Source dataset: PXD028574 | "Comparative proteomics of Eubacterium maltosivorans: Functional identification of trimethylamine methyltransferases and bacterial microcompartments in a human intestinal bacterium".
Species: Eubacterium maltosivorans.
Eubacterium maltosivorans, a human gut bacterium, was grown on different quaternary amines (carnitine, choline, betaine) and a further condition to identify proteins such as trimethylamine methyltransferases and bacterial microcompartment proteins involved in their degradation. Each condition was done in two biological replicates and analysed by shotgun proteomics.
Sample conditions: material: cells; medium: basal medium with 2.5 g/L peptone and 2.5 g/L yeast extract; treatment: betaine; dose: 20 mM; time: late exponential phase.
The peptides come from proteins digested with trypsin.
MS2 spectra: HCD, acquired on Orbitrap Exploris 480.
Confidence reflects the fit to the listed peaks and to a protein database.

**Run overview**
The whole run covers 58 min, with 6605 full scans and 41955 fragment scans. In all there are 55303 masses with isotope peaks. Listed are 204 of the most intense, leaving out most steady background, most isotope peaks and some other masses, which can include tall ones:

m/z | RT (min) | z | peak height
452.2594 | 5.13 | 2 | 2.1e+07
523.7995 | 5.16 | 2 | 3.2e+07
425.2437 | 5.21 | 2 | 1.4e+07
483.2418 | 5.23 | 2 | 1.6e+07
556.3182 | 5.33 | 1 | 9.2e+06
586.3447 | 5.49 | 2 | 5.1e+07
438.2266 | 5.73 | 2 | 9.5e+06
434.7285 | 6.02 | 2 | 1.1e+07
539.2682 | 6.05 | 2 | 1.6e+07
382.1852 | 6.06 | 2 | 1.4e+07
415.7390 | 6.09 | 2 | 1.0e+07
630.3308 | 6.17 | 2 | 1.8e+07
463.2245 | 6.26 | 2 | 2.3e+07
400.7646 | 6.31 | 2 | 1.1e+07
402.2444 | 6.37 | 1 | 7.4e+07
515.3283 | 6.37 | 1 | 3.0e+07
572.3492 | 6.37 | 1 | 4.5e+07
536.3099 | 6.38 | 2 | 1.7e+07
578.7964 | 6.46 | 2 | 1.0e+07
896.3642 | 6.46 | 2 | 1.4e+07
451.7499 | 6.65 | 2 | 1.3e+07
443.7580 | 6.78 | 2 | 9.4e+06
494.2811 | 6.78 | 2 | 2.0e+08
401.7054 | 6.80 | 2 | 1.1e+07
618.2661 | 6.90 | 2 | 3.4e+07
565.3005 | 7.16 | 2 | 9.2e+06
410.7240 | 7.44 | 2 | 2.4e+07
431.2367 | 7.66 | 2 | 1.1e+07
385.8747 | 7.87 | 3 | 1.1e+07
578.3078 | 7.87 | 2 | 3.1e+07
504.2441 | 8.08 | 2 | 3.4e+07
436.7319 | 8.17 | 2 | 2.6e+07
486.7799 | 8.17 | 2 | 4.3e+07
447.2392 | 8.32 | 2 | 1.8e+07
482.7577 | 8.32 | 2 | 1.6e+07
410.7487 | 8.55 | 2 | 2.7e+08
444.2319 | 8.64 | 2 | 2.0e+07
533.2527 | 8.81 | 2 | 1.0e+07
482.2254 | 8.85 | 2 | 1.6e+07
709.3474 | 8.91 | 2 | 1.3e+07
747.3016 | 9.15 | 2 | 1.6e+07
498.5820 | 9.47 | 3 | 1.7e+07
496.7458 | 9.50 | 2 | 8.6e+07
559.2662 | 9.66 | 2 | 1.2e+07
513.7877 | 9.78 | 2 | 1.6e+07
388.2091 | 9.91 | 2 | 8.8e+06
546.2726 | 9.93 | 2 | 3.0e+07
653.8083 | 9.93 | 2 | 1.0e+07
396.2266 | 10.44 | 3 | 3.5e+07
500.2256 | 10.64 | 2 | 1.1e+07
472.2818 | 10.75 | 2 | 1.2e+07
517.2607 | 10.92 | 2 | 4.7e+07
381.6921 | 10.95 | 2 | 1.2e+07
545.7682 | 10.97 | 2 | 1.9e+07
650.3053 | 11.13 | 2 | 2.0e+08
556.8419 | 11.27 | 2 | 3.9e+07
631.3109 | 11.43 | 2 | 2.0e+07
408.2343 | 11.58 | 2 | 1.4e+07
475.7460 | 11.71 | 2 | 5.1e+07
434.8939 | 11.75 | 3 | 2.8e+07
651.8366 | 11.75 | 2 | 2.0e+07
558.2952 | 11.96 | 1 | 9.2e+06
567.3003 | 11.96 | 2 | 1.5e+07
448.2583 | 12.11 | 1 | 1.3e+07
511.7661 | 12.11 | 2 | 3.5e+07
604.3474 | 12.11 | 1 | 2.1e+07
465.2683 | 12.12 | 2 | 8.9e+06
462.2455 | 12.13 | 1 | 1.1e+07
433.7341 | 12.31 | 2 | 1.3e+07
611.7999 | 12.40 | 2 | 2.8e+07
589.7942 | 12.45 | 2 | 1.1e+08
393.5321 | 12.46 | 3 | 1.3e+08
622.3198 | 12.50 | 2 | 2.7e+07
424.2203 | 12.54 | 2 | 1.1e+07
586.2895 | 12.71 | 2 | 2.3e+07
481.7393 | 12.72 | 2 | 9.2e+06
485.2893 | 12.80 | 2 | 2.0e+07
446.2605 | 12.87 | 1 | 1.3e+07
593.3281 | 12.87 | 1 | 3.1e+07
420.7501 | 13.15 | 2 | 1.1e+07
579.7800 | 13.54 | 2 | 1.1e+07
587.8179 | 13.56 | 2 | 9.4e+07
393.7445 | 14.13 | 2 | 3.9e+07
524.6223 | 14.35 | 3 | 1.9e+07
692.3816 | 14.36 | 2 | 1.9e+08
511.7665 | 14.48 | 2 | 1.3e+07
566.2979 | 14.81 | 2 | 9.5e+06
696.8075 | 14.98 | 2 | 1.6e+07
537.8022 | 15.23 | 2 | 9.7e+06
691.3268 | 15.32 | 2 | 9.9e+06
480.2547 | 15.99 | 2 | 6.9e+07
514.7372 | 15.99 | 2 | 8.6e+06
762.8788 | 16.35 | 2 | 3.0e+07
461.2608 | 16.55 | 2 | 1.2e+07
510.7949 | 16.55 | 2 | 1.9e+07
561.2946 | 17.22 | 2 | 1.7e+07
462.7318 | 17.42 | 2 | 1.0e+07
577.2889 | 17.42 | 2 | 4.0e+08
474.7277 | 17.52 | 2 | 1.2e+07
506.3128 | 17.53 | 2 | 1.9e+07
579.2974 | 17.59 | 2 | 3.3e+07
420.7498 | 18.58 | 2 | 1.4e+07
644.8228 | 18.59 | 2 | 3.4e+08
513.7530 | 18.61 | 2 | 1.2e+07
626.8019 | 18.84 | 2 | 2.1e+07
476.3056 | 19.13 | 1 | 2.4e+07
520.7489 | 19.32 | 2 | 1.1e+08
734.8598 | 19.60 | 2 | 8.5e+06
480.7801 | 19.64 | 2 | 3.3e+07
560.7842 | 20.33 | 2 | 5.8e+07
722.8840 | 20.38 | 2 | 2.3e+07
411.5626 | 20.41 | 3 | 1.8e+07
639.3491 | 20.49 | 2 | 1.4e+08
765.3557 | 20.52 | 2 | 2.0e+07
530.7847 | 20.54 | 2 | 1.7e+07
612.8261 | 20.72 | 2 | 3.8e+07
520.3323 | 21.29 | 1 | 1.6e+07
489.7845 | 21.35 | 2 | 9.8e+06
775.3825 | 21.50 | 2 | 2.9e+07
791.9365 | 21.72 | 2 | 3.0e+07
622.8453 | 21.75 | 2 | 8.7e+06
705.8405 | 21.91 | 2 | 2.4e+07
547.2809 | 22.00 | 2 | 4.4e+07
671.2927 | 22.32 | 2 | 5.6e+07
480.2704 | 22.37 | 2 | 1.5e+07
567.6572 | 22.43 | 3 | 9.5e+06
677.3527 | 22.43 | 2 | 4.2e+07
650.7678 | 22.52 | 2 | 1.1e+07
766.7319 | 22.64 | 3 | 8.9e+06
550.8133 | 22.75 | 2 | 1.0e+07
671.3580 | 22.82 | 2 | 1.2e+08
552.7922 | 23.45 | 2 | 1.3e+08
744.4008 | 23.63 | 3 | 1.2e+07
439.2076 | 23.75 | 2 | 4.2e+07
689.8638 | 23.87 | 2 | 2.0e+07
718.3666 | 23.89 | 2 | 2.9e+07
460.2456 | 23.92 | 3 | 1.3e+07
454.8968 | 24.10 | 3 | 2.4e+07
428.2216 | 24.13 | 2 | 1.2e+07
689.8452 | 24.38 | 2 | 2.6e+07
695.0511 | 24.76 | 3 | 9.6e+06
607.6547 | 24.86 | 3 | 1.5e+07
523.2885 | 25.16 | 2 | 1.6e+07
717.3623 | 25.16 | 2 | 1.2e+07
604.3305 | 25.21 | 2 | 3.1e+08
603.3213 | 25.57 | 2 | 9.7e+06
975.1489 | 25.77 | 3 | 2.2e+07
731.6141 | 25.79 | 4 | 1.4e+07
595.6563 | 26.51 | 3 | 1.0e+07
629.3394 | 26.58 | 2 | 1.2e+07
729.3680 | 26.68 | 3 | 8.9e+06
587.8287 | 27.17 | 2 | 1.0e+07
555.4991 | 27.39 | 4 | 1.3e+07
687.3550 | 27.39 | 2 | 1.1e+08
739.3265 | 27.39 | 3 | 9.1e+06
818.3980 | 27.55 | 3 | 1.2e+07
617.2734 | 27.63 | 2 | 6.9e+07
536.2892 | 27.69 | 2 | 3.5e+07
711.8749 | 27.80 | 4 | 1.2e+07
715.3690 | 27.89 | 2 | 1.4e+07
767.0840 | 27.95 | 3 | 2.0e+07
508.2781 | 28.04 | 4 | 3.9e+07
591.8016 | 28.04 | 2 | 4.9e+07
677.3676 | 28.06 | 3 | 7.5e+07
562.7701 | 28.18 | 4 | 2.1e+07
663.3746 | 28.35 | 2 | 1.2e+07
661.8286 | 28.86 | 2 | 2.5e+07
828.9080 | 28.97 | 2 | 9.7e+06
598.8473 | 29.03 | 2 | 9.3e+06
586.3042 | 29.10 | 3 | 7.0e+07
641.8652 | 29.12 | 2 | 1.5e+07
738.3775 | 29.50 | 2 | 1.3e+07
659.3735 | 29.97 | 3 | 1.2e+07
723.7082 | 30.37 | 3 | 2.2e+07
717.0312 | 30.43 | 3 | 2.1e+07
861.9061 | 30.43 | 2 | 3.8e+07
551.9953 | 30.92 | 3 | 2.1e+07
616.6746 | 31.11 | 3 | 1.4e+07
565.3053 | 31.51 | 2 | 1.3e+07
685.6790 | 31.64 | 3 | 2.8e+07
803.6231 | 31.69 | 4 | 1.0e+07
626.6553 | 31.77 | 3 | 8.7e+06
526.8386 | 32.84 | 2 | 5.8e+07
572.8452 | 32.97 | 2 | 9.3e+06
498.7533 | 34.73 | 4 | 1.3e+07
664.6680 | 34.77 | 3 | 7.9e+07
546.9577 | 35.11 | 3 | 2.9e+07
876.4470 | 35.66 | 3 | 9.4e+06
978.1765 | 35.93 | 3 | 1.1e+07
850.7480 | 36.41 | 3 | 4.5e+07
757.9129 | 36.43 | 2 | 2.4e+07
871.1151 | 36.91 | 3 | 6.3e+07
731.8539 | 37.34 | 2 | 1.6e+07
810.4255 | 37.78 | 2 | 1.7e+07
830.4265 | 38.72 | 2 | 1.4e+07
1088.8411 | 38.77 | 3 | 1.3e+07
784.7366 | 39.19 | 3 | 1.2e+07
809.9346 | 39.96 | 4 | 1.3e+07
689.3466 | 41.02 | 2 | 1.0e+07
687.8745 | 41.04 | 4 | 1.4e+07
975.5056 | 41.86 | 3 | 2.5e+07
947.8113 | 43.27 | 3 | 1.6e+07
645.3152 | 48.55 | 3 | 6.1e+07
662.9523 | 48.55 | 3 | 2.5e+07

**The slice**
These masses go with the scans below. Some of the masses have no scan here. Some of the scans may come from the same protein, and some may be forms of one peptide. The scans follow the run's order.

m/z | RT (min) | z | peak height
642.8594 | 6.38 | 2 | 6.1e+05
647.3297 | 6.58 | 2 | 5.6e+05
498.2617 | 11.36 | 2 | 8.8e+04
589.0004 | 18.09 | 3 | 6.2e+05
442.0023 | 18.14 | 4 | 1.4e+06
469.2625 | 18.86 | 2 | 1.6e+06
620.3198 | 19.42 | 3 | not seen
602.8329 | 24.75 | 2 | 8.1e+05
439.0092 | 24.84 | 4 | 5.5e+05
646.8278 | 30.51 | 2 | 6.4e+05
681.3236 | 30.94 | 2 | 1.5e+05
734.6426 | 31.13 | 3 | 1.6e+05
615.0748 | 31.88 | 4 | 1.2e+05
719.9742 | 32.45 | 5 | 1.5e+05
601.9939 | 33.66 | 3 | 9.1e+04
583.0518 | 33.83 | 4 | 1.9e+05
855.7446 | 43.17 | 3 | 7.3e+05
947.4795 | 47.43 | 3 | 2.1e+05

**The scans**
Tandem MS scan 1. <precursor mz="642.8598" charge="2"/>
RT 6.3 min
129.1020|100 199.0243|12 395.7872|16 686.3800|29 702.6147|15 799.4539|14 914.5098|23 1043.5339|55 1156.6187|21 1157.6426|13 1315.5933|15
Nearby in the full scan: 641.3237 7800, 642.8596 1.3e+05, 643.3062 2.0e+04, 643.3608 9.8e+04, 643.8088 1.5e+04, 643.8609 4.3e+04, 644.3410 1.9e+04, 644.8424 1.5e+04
Peak annotations: {"686.38": "y(6)", "1043.53": "y(9) +EDL", "1156.62": "y(10) +I", "129.10": "y(1)-H2O"}
Best match: KIEDLPENAKK
Match probability: 99%
From: Adenylosuccinate synthetase (purA, A0A4P9C7V0)

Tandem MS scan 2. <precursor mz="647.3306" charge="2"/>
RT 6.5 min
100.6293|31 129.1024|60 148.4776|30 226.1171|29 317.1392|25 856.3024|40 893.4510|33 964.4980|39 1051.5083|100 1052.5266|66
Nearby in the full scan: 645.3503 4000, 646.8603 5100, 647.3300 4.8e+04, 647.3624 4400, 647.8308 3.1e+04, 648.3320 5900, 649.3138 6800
Peak annotations: {"893.45": "y(8)", "964.50": "y(9) +A", "1051.51": "y(10) +S", "226.12": "b(2)-NH3"}
Best match: NKSAEFAQTAAR
Match probability: 90%
From: Phosphoglucomutase (CPZ25_010905, A0A4P9C8Q9)

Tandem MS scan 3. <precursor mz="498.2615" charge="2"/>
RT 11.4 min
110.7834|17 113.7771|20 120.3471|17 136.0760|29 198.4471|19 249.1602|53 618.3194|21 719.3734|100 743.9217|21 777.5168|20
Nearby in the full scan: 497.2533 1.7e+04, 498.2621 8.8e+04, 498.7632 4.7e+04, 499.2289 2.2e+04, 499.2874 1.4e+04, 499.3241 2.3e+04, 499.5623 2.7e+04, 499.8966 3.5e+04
Peak annotations: {"618.32": "y(5)", "719.37": "y(6) +T", "249.16": "a(2)", "136.08": "imm Y"}
Best match: YITEINSR
Match probability: 90%
From: DNA polymerase I (polA, A0A4P9CBY3)

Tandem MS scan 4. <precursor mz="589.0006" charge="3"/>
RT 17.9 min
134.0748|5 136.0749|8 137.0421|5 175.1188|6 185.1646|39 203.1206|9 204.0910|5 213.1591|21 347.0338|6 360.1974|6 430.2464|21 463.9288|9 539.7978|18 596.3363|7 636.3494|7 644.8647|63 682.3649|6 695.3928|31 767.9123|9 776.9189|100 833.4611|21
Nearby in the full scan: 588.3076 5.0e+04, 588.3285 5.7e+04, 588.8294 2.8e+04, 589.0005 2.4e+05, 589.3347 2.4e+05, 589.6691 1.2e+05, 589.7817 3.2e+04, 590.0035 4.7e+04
Peak annotations: {"175.12": "y(1) +R", "539.80": "y(10)++", "596.34": "y(11)++ +I", "644.86": "y(12)++ +P", "695.39": "y(13)++ +T", "463.93": "y(13)+++", "776.92": "y(14)++ +Y", "833.46": "y(15)++ +I", "213.16": "b(2) +VI", "636.35": "y(12)-NH3++", "767.91": "y(14)-H2O++", "185.16": "a(2)", "136.07": "imm Y"}
Best match: VIYTPIHGSGNVPVRR
Match probability: 90%
From: Phosphoglucomutase (CPZ25_010905, A0A4P9C8Q9)

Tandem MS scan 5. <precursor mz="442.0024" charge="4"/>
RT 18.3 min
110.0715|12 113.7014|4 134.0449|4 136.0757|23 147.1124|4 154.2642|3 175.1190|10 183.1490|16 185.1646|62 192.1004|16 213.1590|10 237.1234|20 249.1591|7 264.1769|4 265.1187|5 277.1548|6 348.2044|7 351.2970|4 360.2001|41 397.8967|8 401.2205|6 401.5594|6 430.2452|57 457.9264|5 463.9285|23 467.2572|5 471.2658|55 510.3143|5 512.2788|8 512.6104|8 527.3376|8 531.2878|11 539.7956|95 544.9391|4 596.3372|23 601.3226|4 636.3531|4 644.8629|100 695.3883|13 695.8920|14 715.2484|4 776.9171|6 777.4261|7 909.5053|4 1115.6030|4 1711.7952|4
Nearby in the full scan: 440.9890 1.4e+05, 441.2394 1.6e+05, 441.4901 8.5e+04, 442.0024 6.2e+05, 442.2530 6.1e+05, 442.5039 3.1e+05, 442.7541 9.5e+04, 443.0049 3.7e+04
The same neutral mass as scan 4, at another charge and at about the same time. Shared peaks include scan 4's b(2), y(1), y(10)++, y(11)++, y(12)++, y(13)++, y(13)+++ and y(14)++.
Peak annotations: {"175.12": "y(1) +R", "527.34": "y(4) +PVR", "264.18": "y(4)++", "471.27": "y(9)++", "539.80": "y(10)++ +H", "360.20": "y(10)+++", "596.34": "y(11)++ +I", "397.90": "y(11)+++", "644.86": "y(12)++ +P", "430.25": "y(12)+++", "695.39": "y(13)++ +T", "463.93": "y(13)+++", "776.92": "y(14)++ +Y", "213.16": "b(2) +VI", "510.31": "y(4)-NH3", "531.29": "y(10)-NH3++", "636.35": "y(12)-NH3++", "185.16": "a(2)", "237.12": "internal YT-CO", "249.16": "internal IY-CO", "265.12": "internal YT", "277.15": "internal IY", "348.20": "internal PIH", "110.07": "imm H", "136.08": "imm Y", "695.89": "y(13)++ isotope"}
Best match: VIYTPIHGSGNVPVRR
Match probability: 99%
From: Phosphoglucomutase (CPZ25_010905, A0A4P9C8Q9)

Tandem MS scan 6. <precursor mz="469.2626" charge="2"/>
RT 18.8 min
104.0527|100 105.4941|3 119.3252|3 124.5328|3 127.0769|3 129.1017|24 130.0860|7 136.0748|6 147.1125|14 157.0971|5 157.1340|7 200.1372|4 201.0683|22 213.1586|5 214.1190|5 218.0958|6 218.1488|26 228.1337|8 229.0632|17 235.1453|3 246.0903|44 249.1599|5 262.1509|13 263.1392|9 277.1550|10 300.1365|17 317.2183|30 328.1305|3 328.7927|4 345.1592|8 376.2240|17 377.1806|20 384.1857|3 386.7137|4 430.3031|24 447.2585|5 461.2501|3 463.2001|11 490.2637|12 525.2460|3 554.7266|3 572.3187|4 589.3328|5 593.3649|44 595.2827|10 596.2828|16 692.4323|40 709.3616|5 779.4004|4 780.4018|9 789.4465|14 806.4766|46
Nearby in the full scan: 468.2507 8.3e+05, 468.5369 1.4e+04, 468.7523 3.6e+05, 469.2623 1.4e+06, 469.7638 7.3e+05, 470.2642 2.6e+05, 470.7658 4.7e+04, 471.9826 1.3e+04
Peak annotations: {"147.11": "y(1) +K", "218.15": "y(2) +A", "317.22": "y(3) +V", "430.30": "y(4) +I", "593.36": "y(5) +Y", "692.43": "y(6) +V", "806.48": "y(7) +N", "246.09": "b(2) +MN", "345.16": "b(3) +V", "129.10": "y(1)-H2O", "130.09": "y(1)-NH3", "200.14": "y(2)-H2O", "789.45": "y(7)-NH3", "229.06": "b(2)-NH3", "328.13": "b(3)-NH3", "218.10": "a(2)", "213.16": "internal IV", "214.12": "internal NV", "235.15": "internal VY-CO", "249.16": "internal YI-CO", "263.14": "internal VY", "277.16": "internal YI", "376.22": "internal VYI", "447.26": "internal YIVA", "490.26": "internal NVYI", "104.05": "imm M", "136.07": "imm Y"}
Best match: MNVYIVAK
Match probability: 99%
From: Phosphoglucomutase (CPZ25_010905, A0A4P9C8Q9)
Probable second peptide in the scan: GVAIAFDSR, charge 2, m/z 468.25; its peaks: b(2) 157.10, b(3) 228.13, y(2) 262.15, y(3) 377.18, y(5) 595.28, y(7) 779.40

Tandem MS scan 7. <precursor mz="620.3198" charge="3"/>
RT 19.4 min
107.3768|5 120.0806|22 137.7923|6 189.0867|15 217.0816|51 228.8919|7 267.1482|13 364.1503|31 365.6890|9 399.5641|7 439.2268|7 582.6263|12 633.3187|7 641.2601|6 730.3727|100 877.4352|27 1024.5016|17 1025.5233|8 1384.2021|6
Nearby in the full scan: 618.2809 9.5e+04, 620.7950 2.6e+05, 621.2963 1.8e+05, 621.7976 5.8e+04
Peak annotations: none made
Best match: no reliable match

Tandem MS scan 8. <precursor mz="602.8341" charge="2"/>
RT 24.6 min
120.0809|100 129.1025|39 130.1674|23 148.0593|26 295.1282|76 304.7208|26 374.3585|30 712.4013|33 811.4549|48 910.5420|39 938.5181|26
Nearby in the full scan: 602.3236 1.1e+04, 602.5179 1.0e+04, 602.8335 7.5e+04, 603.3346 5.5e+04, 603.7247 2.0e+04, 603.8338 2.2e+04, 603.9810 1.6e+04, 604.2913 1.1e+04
Peak annotations: {"148.06": "y(1) +E", "295.13": "y(2) +F", "712.40": "b(7)", "811.45": "b(8) +V", "910.54": "b(9) +V", "120.08": "imm F"}
Best match: VKNGEAIVVFE
Match probability: 90%
From: Type 1 encapsulin shell protein (CPZ25_005460, A0A4P9C5Y2)

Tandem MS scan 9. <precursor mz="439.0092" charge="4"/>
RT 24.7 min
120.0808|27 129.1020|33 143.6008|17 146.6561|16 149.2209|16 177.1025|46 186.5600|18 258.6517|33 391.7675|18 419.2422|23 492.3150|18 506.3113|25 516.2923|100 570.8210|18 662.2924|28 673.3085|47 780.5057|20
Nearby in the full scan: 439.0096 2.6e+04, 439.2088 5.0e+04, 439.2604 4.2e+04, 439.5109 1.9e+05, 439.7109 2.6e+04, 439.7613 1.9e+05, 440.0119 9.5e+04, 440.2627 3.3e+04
Peak annotations: {"662.29": "y(5)", "129.10": "b(2)++ +KK", "391.77": "b(7)++"}
Best match: KKLEAIVPVINNQMR
Match probability: 40%
Next best: other [60%]
From: Adenylosuccinate synthetase (purA, A0A4P9C7V0), if the peptide is right

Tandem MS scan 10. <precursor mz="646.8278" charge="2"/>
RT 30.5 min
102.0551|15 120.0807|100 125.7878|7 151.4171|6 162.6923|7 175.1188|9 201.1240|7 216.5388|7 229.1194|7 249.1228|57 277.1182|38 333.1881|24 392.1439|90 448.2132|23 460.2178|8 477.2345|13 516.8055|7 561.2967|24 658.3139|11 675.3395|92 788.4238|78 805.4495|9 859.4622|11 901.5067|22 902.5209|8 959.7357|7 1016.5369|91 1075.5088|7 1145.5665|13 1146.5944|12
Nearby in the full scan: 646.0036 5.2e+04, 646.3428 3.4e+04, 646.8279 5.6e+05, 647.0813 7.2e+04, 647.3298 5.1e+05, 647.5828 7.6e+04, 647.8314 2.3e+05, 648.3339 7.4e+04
Peak annotations: {"175.12": "y(1) +R", "333.19": "y(3) +SA", "448.21": "y(4) +D", "561.30": "y(5) +L", "675.34": "y(6) +N", "788.42": "y(7) +L", "901.51": "y(8) +L", "1016.54": "y(9) +D", "1145.57": "y(10) +E", "277.12": "b(2) +FE", "392.14": "b(3) +D", "658.31": "y(6)-NH3", "249.12": "a(2)", "201.12": "internal DL-CO", "229.12": "internal DL", "102.06": "imm E", "120.08": "imm F"}
Best match: FEDLLNLDSAR
Match probability: 99%
From: Adenylosuccinate synthetase (purA, A0A4P9C7V0)

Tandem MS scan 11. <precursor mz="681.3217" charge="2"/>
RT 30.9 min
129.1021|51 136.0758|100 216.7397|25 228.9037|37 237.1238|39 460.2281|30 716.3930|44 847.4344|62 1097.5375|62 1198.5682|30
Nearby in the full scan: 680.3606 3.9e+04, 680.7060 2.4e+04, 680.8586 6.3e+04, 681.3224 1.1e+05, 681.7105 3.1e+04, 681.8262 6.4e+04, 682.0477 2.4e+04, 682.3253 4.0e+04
Peak annotations: {"716.39": "y(6)", "847.43": "y(7) +M", "1097.54": "y(9) +SY", "1198.57": "y(10) +T", "237.12": "a(2)", "136.08": "imm Y"}
Best match: YTSYMEEIIGR
Match probability: 90%
From: ATP-binding protein (CPZ25_019410, A0A4P9CCS6)

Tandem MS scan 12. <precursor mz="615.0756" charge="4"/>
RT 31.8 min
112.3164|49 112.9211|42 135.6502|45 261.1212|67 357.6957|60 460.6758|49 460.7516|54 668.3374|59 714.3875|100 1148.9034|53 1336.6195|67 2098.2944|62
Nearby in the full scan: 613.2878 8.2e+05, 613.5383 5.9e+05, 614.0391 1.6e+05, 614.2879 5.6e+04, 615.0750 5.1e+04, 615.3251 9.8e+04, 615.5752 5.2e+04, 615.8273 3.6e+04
Peak annotations: {"714.39": "y(6)", "357.70": "y(6)++", "668.34": "y(11)++"}
Best match: KAHELDLLTTPYVFDPDQARK
Match probability: 60%
Next best: other [40%]
From: Phosphoenolpyruvate hydrolase family protein (CPZ25_011260, A0A4P9C8R2), if the peptide is right

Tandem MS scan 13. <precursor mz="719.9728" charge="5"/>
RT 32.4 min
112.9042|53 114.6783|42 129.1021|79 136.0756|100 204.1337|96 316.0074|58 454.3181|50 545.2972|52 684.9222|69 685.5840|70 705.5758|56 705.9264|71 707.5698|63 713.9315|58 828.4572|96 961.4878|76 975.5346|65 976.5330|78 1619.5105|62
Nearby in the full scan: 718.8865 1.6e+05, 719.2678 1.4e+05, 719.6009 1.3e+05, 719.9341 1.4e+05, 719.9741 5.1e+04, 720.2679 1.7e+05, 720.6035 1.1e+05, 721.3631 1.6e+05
Peak annotations: none made
Best match: no confident match

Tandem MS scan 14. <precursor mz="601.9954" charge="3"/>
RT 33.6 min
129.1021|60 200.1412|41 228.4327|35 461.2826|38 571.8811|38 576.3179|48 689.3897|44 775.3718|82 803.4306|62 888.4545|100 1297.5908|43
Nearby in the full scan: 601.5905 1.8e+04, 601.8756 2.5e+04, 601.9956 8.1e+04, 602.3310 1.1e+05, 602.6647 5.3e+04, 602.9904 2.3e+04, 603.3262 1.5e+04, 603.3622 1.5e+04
Peak annotations: {"461.28": "y(4)", "576.32": "y(5) +D", "689.39": "y(6) +L", "803.43": "y(7) +N", "775.37": "b(6)", "888.45": "b(7) +L", "129.10": "y(1)-H2O", "200.14": "a(2)"}
Best match: NLRFEDLLNLDSARK
Match probability: 90%
From: Adenylosuccinate synthetase (purA, A0A4P9C7V0)

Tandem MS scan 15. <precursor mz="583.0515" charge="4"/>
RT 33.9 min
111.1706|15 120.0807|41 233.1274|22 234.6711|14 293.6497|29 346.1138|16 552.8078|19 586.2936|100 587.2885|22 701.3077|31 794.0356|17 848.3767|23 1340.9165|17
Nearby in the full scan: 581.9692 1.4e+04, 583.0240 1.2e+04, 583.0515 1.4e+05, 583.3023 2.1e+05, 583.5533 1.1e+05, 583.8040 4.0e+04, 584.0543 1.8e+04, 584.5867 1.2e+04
Peak annotations: {"586.29": "y(5)", "293.65": "y(5)++", "701.31": "y(6) +D", "848.38": "y(7) +F", "552.81": "b(10)-H2O++", "120.08": "imm F"}
Best match: KAHELDLLTTPYVFDPDQAR
Match probability: 60%
Next best: other [40%]
From: Phosphoenolpyruvate hydrolase family protein (CPZ25_011260, A0A4P9C8R2), if the peptide is right

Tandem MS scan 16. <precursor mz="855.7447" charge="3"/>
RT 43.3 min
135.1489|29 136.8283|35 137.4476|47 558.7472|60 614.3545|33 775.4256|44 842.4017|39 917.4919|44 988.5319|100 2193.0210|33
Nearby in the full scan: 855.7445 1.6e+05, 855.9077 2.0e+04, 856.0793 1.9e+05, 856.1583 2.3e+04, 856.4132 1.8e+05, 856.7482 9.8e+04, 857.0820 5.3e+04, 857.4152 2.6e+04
Peak annotations: {"775.43": "y(7)", "917.49": "y(9) +AA", "988.53": "y(10) +A", "558.75": "b(10)++"}
Best match: REDWGTGENAFSNIAAAASLLDEK
Match probability: 60%
Next best: other [40%]
From: Type 1 encapsulin shell protein (CPZ25_005460, A0A4P9C5Y2), if the peptide is right

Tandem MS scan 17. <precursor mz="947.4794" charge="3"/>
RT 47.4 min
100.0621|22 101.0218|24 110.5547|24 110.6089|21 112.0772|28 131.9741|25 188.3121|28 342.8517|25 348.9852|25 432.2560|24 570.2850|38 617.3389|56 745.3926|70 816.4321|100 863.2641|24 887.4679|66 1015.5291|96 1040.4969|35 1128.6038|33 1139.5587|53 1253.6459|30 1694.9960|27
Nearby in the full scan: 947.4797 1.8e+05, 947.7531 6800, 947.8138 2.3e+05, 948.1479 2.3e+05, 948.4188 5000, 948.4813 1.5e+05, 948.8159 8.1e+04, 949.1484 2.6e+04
Peak annotations: none made
Best match: unknown

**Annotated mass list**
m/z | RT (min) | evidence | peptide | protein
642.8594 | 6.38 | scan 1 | KIEDLPENAKK | purA
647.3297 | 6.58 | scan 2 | NKSAEFAQTAAR | Phosphoglucomutase (A0A4P9C8Q9)
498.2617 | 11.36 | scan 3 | YITEINSR | polA
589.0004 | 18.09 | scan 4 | VIYTPIHGSGNVPVRR | Phosphoglucomutase (A0A4P9C8Q9)
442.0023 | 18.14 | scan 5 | VIYTPIHGSGNVPVRR | Phosphoglucomutase (A0A4P9C8Q9)
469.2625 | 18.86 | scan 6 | MNVYIVAK | Phosphoglucomutase (A0A4P9C8Q9)
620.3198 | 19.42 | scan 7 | unknown | -
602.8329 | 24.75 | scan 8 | VKNGEAIVVFE | Type 1 encapsulin shell protein (A0A4P9C5Y2)
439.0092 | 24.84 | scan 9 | KKLEAIVPVINNQMR (only a guess) | purA, if the peptide is right
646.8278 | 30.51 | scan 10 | FEDLLNLDSAR | purA
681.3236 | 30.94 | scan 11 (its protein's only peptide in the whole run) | YTSYMEEIIGR | ATP-binding protein (A0A4P9CCS6) (rests on one peptide)
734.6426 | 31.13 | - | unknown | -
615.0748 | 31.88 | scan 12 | KAHELDLLTTPYVFDPDQARK (uncertain) | Phosphoenolpyruvate hydrolase family protein (A0A4P9C8R2), if the peptide is right
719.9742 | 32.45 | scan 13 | unknown | -
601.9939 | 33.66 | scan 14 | NLRFEDLLNLDSARK | purA
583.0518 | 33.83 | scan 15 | KAHELDLLTTPYVFDPDQAR (uncertain) | Phosphoenolpyruvate hydrolase family protein (A0A4P9C8R2), if the peptide is right
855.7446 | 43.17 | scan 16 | REDWGTGENAFSNIAAAASLLDEK (uncertain) | Type 1 encapsulin shell protein (A0A4P9C5Y2), if the peptide is right
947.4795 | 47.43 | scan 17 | unknown | -

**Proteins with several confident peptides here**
- Scans 1, 10 and 14: 3 peptides of Adenylosuccinate synthetase (purA, A0A4P9C7V0). These scans cover residues 141-155 and 384-394 of its 421 residues. Scan 9 may belong here too.
- Scans 2, 4, 5 and 6: 3 peptides of Phosphoglucomutase (CPZ25_010905, A0A4P9C8Q9). These scans cover residues 59-66, 95-106 and 228-243 of its 567 residues.